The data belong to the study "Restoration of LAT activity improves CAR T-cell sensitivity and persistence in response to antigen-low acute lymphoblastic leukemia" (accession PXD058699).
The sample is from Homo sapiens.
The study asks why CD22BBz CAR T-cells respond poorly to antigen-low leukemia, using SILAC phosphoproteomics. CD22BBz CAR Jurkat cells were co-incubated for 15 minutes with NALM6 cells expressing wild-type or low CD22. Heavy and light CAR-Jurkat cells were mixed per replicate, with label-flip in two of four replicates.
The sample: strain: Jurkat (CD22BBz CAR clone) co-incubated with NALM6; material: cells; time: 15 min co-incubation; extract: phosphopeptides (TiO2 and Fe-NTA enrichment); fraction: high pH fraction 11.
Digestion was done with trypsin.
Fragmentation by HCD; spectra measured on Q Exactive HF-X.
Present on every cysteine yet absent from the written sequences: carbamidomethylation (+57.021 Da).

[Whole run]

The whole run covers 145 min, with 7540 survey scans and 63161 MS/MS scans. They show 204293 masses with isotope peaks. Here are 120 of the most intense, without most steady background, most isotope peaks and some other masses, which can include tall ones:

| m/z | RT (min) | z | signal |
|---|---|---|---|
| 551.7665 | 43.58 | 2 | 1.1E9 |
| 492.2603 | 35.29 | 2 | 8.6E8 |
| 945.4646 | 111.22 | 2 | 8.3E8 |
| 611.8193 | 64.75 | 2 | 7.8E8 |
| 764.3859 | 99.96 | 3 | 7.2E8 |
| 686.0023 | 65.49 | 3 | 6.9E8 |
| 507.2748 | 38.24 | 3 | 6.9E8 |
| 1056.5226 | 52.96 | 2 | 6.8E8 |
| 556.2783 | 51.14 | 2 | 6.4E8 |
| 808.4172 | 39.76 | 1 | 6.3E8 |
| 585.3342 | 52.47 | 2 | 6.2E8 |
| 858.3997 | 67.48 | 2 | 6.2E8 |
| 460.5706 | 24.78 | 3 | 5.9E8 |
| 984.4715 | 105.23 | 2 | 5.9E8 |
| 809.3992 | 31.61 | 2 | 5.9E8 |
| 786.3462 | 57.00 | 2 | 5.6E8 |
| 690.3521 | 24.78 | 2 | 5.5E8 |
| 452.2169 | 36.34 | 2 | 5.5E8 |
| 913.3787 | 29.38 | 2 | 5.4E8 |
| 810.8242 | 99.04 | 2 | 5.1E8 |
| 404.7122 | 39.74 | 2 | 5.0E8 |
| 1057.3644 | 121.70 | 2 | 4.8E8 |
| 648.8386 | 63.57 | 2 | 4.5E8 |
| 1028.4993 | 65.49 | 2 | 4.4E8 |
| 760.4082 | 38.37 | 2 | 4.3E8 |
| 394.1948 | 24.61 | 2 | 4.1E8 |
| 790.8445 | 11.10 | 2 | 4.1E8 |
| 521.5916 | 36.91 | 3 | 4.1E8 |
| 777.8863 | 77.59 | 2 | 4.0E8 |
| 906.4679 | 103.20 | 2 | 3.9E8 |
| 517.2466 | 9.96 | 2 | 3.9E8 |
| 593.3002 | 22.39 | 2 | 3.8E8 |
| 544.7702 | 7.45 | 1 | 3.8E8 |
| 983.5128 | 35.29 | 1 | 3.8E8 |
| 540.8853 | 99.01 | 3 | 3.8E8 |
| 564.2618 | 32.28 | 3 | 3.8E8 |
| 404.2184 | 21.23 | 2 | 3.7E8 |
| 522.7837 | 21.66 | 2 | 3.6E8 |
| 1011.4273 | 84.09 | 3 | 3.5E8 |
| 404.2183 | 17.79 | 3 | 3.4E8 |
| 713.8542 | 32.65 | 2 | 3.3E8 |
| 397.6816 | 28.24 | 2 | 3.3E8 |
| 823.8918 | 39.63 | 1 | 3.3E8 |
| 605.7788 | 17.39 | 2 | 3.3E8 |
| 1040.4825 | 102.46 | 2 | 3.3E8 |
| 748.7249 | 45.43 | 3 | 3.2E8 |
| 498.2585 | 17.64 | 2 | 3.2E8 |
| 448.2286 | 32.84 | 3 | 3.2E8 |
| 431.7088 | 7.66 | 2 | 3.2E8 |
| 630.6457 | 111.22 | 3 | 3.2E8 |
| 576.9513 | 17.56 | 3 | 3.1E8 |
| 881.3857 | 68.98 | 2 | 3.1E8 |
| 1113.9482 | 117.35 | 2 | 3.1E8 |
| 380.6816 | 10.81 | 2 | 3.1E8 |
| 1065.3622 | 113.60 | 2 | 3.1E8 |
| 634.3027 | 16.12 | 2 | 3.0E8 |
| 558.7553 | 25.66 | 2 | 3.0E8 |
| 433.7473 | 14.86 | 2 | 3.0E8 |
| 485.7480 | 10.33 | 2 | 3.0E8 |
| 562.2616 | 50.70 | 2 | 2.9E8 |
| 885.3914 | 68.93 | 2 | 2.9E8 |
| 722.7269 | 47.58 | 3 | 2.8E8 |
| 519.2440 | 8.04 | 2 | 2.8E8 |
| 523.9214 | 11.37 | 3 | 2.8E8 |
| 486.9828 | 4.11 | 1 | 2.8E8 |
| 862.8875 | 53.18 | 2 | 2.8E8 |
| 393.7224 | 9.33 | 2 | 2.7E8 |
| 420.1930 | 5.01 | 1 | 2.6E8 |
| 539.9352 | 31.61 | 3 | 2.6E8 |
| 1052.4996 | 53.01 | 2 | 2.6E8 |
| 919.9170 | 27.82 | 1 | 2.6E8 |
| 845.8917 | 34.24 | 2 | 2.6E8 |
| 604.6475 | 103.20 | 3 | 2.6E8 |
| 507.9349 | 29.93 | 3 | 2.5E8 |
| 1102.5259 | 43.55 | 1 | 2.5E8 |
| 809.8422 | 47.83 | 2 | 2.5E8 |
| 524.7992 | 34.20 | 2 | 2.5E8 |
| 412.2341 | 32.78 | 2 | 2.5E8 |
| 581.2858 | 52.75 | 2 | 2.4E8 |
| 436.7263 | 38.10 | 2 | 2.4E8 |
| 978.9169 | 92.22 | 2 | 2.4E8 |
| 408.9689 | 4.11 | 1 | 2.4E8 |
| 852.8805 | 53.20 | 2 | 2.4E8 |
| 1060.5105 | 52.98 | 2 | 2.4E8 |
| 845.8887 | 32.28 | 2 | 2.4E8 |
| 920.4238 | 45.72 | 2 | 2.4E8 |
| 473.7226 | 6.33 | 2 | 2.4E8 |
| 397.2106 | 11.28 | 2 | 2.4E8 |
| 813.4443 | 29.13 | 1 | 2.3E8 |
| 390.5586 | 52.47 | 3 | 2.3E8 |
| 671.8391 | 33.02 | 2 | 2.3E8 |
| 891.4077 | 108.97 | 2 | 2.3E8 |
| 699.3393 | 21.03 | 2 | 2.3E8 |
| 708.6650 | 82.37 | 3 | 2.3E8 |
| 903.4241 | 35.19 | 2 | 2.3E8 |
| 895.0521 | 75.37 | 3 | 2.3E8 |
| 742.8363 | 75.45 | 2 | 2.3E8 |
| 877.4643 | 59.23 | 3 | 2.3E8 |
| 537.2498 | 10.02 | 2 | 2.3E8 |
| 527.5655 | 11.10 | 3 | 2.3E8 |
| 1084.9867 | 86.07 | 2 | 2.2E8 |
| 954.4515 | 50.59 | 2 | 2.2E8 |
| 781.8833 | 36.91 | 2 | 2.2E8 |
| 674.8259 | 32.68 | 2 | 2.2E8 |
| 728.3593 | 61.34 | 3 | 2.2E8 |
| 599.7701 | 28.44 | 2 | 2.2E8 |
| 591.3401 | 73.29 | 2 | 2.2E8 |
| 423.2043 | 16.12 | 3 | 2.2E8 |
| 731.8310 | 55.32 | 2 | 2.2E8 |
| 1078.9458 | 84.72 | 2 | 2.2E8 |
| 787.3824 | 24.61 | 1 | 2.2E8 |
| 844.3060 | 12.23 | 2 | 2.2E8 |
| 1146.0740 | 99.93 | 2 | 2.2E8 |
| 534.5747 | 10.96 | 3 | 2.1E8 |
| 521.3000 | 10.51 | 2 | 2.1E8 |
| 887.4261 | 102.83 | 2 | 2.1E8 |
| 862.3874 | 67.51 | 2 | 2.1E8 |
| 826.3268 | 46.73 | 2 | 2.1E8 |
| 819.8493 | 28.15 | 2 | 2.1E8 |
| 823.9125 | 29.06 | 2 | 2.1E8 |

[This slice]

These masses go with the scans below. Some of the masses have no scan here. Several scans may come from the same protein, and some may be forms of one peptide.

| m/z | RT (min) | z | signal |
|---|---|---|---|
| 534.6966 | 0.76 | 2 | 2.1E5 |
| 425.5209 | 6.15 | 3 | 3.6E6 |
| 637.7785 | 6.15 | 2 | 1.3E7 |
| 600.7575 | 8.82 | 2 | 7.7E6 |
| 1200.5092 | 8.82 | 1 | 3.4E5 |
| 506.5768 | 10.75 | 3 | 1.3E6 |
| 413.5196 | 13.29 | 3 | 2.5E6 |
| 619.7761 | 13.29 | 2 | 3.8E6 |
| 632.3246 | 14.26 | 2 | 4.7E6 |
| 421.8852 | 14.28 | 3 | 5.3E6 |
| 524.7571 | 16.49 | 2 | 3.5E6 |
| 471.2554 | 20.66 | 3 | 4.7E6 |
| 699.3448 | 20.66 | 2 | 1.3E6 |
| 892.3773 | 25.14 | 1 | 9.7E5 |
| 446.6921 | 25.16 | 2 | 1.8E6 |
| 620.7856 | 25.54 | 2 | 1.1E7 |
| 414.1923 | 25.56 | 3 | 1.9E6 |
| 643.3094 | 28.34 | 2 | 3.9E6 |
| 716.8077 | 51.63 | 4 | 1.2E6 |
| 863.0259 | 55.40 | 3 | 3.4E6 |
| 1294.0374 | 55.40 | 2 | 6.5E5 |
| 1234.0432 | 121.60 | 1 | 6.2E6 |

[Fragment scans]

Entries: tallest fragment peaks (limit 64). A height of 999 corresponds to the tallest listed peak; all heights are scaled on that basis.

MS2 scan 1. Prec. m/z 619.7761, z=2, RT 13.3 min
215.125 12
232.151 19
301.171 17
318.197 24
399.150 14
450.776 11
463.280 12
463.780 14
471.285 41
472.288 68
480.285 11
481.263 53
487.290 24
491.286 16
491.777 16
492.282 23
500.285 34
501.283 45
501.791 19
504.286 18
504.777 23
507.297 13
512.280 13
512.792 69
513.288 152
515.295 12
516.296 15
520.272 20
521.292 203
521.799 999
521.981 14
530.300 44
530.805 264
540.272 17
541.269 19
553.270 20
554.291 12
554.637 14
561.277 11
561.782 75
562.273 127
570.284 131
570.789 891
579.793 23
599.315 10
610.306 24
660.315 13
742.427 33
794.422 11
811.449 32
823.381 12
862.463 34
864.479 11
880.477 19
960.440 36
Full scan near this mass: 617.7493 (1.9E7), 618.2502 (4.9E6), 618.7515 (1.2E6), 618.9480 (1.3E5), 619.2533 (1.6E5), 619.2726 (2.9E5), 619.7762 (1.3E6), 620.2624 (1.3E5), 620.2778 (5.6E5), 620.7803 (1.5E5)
Fragment ions: b2-H3PO4 at 232.151, y2-NH3 at 301.171, y2 at 318.197, b3-H3PO4 at 399.150, y3 at 481.263, y7-H3PO4++ at 487.290, parent-H3PO4++ at 570.789, y4 at 610.306, b5-H3PO4 at 660.315, y5 at 742.427, y6-H3PO4 at 811.449, b6-H3PO4 at 823.381, b7-H3PO4 at 960.440
Shortlist:
  S[+79.9663]R[+6.0201]S[+79.9663]K[+4.0251]EYHR[+6.0201] (prob. 99%)
Protein: Peptidyl-prolyl cis-trans isomerase G (PPIG, Q13427)

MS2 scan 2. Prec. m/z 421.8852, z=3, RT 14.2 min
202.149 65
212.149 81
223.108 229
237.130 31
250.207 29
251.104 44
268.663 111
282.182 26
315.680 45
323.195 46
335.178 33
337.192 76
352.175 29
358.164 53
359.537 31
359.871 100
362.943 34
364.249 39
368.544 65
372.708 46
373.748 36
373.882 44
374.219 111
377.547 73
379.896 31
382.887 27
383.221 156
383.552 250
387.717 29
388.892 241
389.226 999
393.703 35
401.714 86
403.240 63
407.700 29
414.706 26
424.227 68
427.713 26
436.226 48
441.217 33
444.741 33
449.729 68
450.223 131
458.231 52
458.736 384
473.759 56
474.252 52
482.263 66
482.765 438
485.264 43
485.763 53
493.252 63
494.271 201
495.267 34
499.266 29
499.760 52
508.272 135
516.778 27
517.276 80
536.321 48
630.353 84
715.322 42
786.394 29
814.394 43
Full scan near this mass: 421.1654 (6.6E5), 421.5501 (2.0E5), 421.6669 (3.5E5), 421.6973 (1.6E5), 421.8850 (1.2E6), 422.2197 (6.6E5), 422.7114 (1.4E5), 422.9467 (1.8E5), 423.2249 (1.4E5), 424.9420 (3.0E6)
Fragment ions: b2-H3PO4 at 202.149, y2 at 250.207, b5-H3PO4++ at 268.663, y5++ at 315.680, internal-GR[+6.0201]D at 335.178, b6-H3PO4++ at 337.192, y3 at 364.249, parent-H3PO4+++ at 389.226, b7-H3PO4++ at 401.714, b8-H3PO4++ at 458.736, y8-H2O++ at 473.759, y8-NH3++ at 474.252, y8++ at 482.765, b9-H3PO4++ at 508.272, b5-H3PO4 at 536.321, y5 at 630.353
Shortlist:
  S[+79.9663]K[+4.0251]GR[+6.0201]DHENVK[+4.0251] (prob. 99%)
Protein: Peptidyl-prolyl cis-trans isomerase G (PPIG, Q13427)

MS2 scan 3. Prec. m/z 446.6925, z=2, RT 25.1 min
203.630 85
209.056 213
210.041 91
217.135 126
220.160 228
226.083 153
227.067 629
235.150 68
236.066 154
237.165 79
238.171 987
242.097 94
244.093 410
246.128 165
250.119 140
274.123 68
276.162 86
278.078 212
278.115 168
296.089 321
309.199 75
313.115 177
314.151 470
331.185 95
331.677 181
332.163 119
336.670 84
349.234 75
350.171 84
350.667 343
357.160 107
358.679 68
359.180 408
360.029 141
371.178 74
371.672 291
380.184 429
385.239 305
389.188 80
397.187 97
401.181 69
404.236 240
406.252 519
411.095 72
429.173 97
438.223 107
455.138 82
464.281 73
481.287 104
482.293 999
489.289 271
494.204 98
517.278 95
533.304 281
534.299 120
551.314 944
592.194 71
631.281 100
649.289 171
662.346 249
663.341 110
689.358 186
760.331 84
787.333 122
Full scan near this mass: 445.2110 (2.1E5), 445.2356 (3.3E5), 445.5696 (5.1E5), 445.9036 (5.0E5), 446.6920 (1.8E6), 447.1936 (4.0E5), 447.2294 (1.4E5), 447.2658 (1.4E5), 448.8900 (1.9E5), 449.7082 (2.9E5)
Fragment ions: y2-H2O at 220.160, b2-H2O at 226.083, b2-NH3 at 227.067, y2 at 238.171, b2 at 244.093, y5-H3PO4++ at 276.162, b3-H3PO4 at 313.115, internal-PFS-H2O at 314.151, internal-PFS at 332.163, y3 at 385.239, b3 at 411.095, y4-H2O at 464.281, y4 at 482.293, y5-H3PO4 at 551.314, y5-H2O at 631.281, y5 at 649.289
Shortlist:
  DQS[+79.9663]PFSK[+4.0251] (prob. 99%)
Protein: Peptidyl-prolyl cis-trans isomerase G (PPIG, Q13427)

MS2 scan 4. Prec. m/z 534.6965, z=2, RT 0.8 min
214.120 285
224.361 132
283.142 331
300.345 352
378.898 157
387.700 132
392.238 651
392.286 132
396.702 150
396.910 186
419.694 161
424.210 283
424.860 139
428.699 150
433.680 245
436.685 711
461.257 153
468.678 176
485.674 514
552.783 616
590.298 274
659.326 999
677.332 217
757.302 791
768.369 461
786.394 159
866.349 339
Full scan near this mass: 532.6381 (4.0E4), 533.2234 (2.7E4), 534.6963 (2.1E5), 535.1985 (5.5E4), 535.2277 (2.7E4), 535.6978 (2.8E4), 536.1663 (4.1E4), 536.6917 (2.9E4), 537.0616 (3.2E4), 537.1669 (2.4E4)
Fragment ions: b2 at 214.120, b3-H3PO4 at 283.142, y3 at 392.238, y4-H3PO4 at 461.257, y7-H2O++ at 468.678, y5-H3PO4 at 590.298, y6-H3PO4 at 757.302
Shortlist:
  NVS[+79.9663]ES[+79.9663]PNR[+6.0201] (prob. 99%)
Protein: Peptidyl-prolyl cis-trans isomerase G (PPIG, Q13427)

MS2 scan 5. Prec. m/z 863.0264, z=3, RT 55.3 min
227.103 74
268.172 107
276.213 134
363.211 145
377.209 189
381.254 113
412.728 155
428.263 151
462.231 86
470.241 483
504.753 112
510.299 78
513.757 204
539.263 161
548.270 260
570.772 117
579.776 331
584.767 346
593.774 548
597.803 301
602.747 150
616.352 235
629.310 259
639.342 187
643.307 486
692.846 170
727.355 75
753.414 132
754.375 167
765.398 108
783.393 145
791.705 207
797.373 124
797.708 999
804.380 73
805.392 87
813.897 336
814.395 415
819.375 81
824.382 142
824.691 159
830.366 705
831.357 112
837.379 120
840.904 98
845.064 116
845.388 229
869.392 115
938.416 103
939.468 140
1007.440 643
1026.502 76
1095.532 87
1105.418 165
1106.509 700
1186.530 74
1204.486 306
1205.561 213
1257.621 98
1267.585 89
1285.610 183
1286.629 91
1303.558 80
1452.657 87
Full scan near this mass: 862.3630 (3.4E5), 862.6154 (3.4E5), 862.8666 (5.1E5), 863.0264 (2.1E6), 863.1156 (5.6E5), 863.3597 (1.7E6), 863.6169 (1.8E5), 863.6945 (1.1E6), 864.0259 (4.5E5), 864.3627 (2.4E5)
Fragment ions: y2 at 268.172, b2 at 276.213, b6++ at 377.209, y3 at 381.254, b7++ at 412.728, b8++ at 470.241, b9-H2O++ at 504.753, y4 at 510.299, b9++ at 513.757, b10-H2O++ at 584.767, b10++ at 593.774, y10-H3PO4++ at 602.747, b5 at 616.352, y5 at 639.342, b11++ at 643.307, b12++ at 692.846, b13-H3PO4++ at 727.355, b6 at 753.414, y6 at 754.375, parent-H3PO4+++ at 830.366, y7 at 869.392, y8-H3PO4 at 938.416, b8 at 939.468, b9 at 1026.502, y9-H3PO4 at 1105.418, b10 at 1186.530, y10-H3PO4 at 1204.486, a11 at 1257.621, b11 at 1285.610, y11-H3PO4 at 1303.558
Shortlist:
  R[+6.0201]LPQDHADSCVVS[+79.9663]S[+79.9663]DDEELSR[+6.0201] (prob. 99%)
Protein: E3 ubiquitin-protein ligase RNF4 (RNF4, P78317)

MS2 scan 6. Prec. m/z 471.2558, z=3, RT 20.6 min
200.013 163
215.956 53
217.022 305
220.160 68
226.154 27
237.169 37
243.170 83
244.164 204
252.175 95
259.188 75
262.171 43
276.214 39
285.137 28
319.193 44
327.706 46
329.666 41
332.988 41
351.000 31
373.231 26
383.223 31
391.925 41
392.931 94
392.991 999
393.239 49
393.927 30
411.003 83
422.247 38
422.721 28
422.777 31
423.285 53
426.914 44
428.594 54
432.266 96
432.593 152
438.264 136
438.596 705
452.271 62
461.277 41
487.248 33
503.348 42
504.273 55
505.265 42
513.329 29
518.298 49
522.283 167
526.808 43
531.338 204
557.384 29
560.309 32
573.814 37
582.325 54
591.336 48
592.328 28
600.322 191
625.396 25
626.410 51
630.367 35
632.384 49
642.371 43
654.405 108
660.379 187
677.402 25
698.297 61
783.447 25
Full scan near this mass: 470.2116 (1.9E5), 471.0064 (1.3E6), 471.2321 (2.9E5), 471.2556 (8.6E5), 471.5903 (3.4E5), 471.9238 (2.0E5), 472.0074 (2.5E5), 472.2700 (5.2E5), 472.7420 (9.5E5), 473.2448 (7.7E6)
Fragment ions: b2-NH3 at 259.188, y2-NH3 at 262.171, b2 at 276.214, y5-NH3++ at 319.193, y5++ at 327.706, y6-H2O++ at 383.223, y3 at 393.239, b4-H3PO4 at 432.266, parent-H3PO4+++ at 438.596, b8-H3PO4++ at 461.277, y4-H2O at 504.273, b9-H3PO4++ at 518.298, y4 at 522.283, b5-H3PO4 at 531.338, b10-H3PO4++ at 582.325, y5 at 654.405, b6-H3PO4 at 660.379, y6 at 783.447
Shortlist:
  IR[+6.0201]SS[+79.9663]VEK[+4.0251]ENQK[+4.0251] (prob. 55%)
  IR[+6.0201]S[+79.9663]SVEK[+4.0251]ENQK[+4.0251] (prob. 40%)
Positional isomers that this scan does not fully resolve.
Protein: Peptidyl-prolyl cis-trans isomerase G (PPIG, Q13427)

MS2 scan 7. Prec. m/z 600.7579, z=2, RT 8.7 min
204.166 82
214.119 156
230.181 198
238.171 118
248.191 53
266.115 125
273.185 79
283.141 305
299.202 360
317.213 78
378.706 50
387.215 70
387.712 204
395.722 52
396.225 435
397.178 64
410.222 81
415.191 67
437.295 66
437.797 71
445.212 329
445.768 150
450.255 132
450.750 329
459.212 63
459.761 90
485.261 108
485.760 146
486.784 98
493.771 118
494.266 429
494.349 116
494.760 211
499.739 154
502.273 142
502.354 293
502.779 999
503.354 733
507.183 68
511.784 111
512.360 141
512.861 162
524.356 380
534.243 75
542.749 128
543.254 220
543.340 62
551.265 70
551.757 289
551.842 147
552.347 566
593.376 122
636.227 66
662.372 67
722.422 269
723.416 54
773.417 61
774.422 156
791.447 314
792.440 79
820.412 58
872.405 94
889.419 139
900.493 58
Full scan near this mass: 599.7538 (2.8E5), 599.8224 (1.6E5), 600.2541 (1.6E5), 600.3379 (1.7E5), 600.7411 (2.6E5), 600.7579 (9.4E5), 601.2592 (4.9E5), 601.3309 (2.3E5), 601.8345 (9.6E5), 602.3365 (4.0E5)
Fragment ions: b2 at 214.119, b3-H3PO4 at 283.141, y7-H3PO4++ at 445.212, y4 at 524.356, parent-H3PO4++ at 551.757, y5-H3PO4 at 593.376, y6-H3PO4 at 722.422, y6 at 820.412, y7-H3PO4 at 889.419
Shortlist:
  NVS[+79.9663]ES[+79.9663]PNR[+6.0201]K[+4.0251] (prob. 99%)
Protein: Peptidyl-prolyl cis-trans isomerase G (PPIG, Q13427)

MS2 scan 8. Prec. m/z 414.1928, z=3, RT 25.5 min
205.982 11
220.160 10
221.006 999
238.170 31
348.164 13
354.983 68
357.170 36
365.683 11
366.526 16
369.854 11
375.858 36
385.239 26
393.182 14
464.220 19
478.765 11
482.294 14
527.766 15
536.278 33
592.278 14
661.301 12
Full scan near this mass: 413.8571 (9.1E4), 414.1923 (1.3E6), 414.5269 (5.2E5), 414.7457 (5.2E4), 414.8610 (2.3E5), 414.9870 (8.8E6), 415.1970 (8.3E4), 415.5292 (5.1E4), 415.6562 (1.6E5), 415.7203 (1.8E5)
Relative to scan 3, the neutral mass is about 348.19 Da heavier. Shared peaks include that scan's y2, y3 and y4. Moved by the same mass: that scan's b2 to 592.278 (b5 here).
Fragment ions: y2-H2O at 220.160, y2 at 238.170, y3 at 385.239, b4 at 464.220, y8-H3PO4++ at 478.765, y4 at 482.294, y9-H3PO4++ at 536.278, b5 at 592.278, b6-H3PO4 at 661.301
Shortlist:
  ADR[+6.0201]DQS[+79.9663]PFSK[+4.0251] (prob. 90%)
Protein: Peptidyl-prolyl cis-trans isomerase G (PPIG, Q13427)

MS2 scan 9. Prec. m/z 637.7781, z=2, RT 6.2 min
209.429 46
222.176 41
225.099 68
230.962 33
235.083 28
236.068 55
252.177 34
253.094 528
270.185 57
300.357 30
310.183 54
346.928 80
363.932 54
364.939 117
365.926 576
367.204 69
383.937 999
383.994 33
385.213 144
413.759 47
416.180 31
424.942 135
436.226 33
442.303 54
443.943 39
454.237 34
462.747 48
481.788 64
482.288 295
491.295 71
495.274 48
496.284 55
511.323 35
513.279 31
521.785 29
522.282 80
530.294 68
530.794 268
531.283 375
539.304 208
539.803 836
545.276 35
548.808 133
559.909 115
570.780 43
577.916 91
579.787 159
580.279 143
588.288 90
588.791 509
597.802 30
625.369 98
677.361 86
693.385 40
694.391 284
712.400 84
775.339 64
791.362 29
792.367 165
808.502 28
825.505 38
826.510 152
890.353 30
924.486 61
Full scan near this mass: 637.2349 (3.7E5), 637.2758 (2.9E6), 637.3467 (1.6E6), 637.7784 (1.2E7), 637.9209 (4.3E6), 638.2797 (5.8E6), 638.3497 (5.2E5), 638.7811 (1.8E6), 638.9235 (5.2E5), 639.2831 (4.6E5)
Fragment ions: a2 at 225.099, b2-H2O at 235.083, b2 at 253.094, y2 at 310.183, b3-H2O at 367.204, b3 at 385.213, y3 at 442.303, b4-H3PO4 at 454.237, y7-H3PO4++ at 462.747, y4-H3PO4 at 511.323, parent-H3PO4++ at 588.791, y5-H3PO4 at 625.369, y6-H3PO4 at 792.367, y7-H3PO4 at 924.486
Shortlist:
  DHK[+4.0251]S[+79.9663]NS[+79.9663]K[+4.0251]ER[+6.0201] (prob. 99%)
Protein: Peptidyl-prolyl cis-trans isomerase G (PPIG, Q13427)

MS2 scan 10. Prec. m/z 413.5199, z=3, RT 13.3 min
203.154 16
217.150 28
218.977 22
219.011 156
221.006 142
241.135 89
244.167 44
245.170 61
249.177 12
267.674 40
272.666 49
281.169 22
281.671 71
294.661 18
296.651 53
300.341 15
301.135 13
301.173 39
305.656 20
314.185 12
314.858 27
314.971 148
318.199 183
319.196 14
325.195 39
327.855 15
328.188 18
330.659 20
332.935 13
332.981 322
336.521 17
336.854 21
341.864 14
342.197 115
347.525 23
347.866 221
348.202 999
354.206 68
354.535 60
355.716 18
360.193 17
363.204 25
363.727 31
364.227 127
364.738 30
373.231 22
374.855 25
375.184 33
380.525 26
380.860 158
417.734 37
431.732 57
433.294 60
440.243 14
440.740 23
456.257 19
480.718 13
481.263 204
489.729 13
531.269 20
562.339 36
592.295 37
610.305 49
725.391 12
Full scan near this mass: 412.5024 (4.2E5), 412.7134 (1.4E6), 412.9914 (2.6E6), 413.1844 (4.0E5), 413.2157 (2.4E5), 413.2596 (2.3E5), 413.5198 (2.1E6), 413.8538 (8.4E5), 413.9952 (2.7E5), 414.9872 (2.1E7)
Same neutral mass as scan 1, at another charge and at about the same time. Recurring here: that scan's y2, y3 and y4.
Fragment ions: y3++ at 241.135, y4-H2O++ at 296.651, y2-NH3 at 301.173, y4++ at 305.656, y2 at 318.199, b5-H3PO4++ at 330.659, y5-NH3++ at 363.204, parent-H3PO4+++ at 380.860, b7-H3PO4++ at 480.718, y3 at 481.263, b4-H3PO4 at 531.269, y4-H2O at 592.295, y4 at 610.305
Shortlist:
  S[+79.9663]R[+6.0201]S[+79.9663]K[+4.0251]EYHR[+6.0201] (prob. 99%)
Protein: Peptidyl-prolyl cis-trans isomerase G (PPIG, Q13427)

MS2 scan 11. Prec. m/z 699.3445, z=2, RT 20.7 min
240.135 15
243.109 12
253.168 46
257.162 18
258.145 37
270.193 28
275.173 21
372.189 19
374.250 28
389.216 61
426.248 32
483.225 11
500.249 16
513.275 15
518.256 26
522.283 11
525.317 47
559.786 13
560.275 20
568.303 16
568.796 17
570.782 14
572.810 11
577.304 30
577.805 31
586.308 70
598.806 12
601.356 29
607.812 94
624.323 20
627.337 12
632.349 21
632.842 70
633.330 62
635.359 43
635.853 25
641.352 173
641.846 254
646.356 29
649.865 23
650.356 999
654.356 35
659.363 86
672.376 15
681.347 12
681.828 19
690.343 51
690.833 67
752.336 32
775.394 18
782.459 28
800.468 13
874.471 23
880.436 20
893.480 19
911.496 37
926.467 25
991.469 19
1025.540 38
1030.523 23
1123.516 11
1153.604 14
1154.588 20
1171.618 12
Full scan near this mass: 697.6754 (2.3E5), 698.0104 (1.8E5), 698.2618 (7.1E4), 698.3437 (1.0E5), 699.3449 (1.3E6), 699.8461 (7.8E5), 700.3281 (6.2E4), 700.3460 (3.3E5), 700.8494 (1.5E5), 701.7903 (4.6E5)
Fragment ions: internal-NQ at 243.109, b2-NH3 at 253.168, y2-H2O at 257.162, y2-NH3 at 258.145, b2 at 270.193, y2 at 275.173, y3-NH3 at 372.189, y3 at 389.216, b4-H3PO4 at 426.248, y4-H2O at 500.249, b9-H3PO4++ at 513.275, y4 at 518.256, b5-H3PO4 at 525.317, b10-H3PO4++ at 577.304, b10-H3PO4++ M+1 at 577.805, y5 at 646.356, parent-H3PO4++ at 650.356, b6-H3PO4 at 654.356, parent-H2O++ at 690.343, parent-NH3++ at 690.833, b6 at 752.336, y6 at 775.394, b7-H3PO4 at 782.459, y7 at 874.471, b7 at 880.436, b8-H3PO4 at 911.496, b8-H2O at 991.469, b9-H3PO4 at 1025.540, y9-H3PO4 at 1030.523, b9 at 1123.516, b10-H3PO4 at 1153.604
Shortlist:
  IRSS[+79.9663]VEKENQK (prob. 60%)
  IRS[+79.9663]SVEKENQK (prob. 40%)
Positional isomers that this scan does not fully resolve.
Protein: Peptidyl-prolyl cis-trans isomerase G (PPIG, Q13427)

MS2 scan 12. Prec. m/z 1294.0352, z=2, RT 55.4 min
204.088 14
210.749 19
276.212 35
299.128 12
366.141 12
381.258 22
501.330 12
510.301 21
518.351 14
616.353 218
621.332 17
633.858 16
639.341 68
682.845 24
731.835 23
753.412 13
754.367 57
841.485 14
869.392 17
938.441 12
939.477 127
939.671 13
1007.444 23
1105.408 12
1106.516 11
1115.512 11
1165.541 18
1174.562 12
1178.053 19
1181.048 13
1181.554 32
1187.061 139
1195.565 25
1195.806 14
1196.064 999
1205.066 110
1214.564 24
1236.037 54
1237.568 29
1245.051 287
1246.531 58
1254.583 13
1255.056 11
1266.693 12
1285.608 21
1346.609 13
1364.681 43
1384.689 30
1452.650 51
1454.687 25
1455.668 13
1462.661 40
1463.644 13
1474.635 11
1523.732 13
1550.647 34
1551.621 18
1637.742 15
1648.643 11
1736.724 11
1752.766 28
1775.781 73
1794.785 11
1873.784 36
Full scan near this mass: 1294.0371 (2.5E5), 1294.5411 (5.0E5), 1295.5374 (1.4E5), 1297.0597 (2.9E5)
The same neutral mass as scan 5, at another charge and at about the same time. The peaks in common include scan 5's b6, b8, b11, y3, y4, y5, y6 and y7.
Fragment ions: b2 at 276.212, internal-VVS[+79.9663] at 366.141, y3 at 381.258, b4 at 501.330, y4 at 510.301, b5 at 616.353, y5-H2O at 621.332, y5 at 639.341, b6 at 753.412, y6 at 754.367, y7 at 869.392, b8 at 939.477, y9-H3PO4 at 1105.408, parent-H3PO4++ at 1245.051, b11 at 1285.608, b12 at 1384.689
Shortlist:
  R[+6.0201]LPQDHADSCVVS[+79.9663]S[+79.9663]DDEELSR[+6.0201] (prob. 98%)
Protein: E3 ubiquitin-protein ligase RNF4 (RNF4, P78317)

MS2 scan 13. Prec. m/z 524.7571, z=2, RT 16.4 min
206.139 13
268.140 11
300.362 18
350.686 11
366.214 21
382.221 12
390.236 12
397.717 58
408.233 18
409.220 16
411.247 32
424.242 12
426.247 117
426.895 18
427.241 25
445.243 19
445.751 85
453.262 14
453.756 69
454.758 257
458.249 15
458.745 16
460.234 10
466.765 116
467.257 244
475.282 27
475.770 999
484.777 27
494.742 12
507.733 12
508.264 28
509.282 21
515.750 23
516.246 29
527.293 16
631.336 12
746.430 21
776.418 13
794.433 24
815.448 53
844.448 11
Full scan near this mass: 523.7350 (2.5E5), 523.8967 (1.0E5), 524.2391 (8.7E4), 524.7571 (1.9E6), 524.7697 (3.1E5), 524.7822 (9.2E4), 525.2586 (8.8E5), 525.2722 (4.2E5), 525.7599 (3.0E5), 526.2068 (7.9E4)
Fragment ions: b2-H2O at 268.140, y4-H2O at 408.233, y4-NH3 at 409.220, y7-H3PO4++ at 411.247, b3-H2O at 424.242, y4 at 426.247, y7++ at 460.234, parent-H3PO4++ at 475.770, y5-H3PO4 at 509.282, parent-H2O++ at 515.750, parent-NH3++ at 516.246, b7-H3PO4 at 776.418
Shortlist:
  ERRT[+79.9663]PPGR (prob. 90%)
Protein: Peptidyl-prolyl cis-trans isomerase G (PPIG, Q13427)

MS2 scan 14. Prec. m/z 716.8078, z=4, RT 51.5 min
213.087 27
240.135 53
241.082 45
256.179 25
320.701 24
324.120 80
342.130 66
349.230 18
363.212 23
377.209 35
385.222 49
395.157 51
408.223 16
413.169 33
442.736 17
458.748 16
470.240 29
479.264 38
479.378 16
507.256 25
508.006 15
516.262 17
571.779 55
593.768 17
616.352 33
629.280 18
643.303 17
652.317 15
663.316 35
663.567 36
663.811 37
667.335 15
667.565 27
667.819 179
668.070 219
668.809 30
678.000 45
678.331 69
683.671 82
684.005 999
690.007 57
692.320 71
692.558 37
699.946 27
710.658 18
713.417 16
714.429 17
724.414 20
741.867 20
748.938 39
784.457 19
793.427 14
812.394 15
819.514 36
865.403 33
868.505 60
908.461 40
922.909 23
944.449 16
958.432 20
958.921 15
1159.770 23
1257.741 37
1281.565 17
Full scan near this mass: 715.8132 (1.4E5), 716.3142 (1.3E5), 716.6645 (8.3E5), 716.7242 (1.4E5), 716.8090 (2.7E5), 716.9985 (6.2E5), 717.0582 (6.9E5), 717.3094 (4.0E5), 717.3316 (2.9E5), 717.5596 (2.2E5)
Fragment ions: y5-H3PO4++ at 320.701, b6++ at 377.209, y6-H3PO4++ at 385.222, b8++ at 470.240, y8-H3PO4++ at 507.256, b10++ at 593.768, b5 at 616.352, b11++ at 643.303, parent-H3PO4++++ at 692.320
Shortlist:
  R[+6.0201]LPQDHADSCVVS[+79.9663]SDDEELS[+79.9663]R[+6.0201]DR[+6.0201] (prob. 25%)
  R[+6.0201]LPQDHADSCVVSS[+79.9663]DDEELS[+79.9663]R[+6.0201]DR[+6.0201] (prob. 25%)
  R[+6.0201]LPQDHADSCVVS[+79.9663]S[+79.9663]DDEELSR[+6.0201]DR[+6.0201] (prob. 15%)
Positional isomers that this scan does not fully resolve.
Protein: E3 ubiquitin-protein ligase RNF4 (RNF4, P78317), if the peptide is right

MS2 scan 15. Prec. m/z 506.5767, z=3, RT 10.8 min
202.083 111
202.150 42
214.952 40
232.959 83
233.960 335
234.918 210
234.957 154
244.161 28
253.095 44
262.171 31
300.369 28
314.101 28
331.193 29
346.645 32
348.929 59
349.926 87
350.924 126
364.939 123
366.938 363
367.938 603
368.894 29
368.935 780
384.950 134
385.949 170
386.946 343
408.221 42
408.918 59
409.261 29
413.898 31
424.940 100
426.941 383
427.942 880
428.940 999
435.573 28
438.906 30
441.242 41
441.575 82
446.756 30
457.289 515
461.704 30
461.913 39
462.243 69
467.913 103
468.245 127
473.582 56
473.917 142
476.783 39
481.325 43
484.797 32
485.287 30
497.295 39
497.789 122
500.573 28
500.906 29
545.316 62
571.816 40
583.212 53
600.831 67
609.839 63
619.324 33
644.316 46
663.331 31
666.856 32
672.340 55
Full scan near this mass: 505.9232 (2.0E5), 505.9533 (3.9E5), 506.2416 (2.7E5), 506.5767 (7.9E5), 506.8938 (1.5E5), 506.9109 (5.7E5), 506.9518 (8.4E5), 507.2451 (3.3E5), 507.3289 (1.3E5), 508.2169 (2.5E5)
Fragment ions: b2 at 202.083, y2-H2O at 262.171, b3-NH3 at 314.101, b8-NH3++ at 461.704, parent-H3PO4+++ at 473.917, y8-H3PO4++ at 476.783, y4-H3PO4 at 481.325, parent-H2O+++ at 500.573, parent-NH3+++ at 500.906, y9-H3PO4++ at 545.316, b5 at 583.212, y10-H3PO4++ at 609.839, y11-H3PO4++ at 666.856
Shortlist:
  SNEHDHSK[+4.0251]S[+79.9663]K[+4.0251]EK[+4.0251] (prob. 65%)
  SNEHDHS[+79.9663]K[+4.0251]SK[+4.0251]EK[+4.0251] (prob. 25%)
Positional isomers that this scan does not fully resolve.
Protein: Peptidyl-prolyl cis-trans isomerase G (PPIG, Q13427)

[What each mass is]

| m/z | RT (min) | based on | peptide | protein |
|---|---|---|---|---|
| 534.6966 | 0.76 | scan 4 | NVS[+79.9663]ES[+79.9663]PNR[+6.0201] | PPIG |
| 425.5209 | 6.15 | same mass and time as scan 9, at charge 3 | DHK[+4.0251]S[+79.9663]NS[+79.9663]K[+4.0251]ER[+6.0201] | PPIG |
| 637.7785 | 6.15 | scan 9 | DHK[+4.0251]S[+79.9663]NS[+79.9663]K[+4.0251]ER[+6.0201] | PPIG |
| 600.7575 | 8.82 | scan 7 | NVS[+79.9663]ES[+79.9663]PNR[+6.0201]K[+4.0251] | PPIG |
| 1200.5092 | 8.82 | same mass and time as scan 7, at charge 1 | NVS[+79.9663]ES[+79.9663]PNR[+6.0201]K[+4.0251] | PPIG |
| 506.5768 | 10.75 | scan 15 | SNEHDHSK[+4.0251]S[+79.9663]K[+4.0251]EK[+4.0251] (site uncertain) | PPIG |
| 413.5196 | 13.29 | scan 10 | S[+79.9663]R[+6.0201]S[+79.9663]K[+4.0251]EYHR[+6.0201] | PPIG |
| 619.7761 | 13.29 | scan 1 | S[+79.9663]R[+6.0201]S[+79.9663]K[+4.0251]EYHR[+6.0201] | PPIG |
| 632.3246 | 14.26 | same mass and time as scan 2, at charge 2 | S[+79.9663]K[+4.0251]GR[+6.0201]DHENVK[+4.0251] | PPIG |
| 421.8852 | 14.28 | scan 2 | S[+79.9663]K[+4.0251]GR[+6.0201]DHENVK[+4.0251] | PPIG |
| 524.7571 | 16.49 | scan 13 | ERRT[+79.9663]PPGR | PPIG |
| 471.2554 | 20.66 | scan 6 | IR[+6.0201]SS[+79.9663]VEK[+4.0251]ENQK[+4.0251] (site uncertain) | PPIG |
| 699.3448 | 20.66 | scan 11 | IRSS[+79.9663]VEKENQK (site uncertain) | PPIG |
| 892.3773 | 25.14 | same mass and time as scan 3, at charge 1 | DQS[+79.9663]PFSK[+4.0251] | PPIG |
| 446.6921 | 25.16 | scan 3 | DQS[+79.9663]PFSK[+4.0251] | PPIG |
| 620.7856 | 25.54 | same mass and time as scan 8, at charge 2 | ADR[+6.0201]DQS[+79.9663]PFSK[+4.0251] | PPIG |
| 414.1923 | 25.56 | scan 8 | ADR[+6.0201]DQS[+79.9663]PFSK[+4.0251] | PPIG |
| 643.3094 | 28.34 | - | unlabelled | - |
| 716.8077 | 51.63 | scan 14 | R[+6.0201]LPQDHADSCVVS[+79.9663]SDDEELS[+79.9663]R[+6.0201]DR[+6.0201] (only a guess) | RNF4, if the peptide is right |
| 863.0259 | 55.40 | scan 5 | R[+6.0201]LPQDHADSCVVS[+79.9663]S[+79.9663]DDEELSR[+6.0201] | RNF4 |
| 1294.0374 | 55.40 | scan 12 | R[+6.0201]LPQDHADSCVVS[+79.9663]S[+79.9663]DDEELSR[+6.0201] | RNF4 |
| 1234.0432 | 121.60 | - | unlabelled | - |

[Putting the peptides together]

- Scans 1, 2, 3, 4, 6, 7, 8, 9, 10, 11, 13 and 15: 10 peptides of Peptidyl-prolyl cis-trans isomerase G (PPIG, Q13427). These scans cover residues 411-419, 428-436, 489-498, 527-538, 585-592, 608-615, 682-691 and 714-724 of its 754 residues.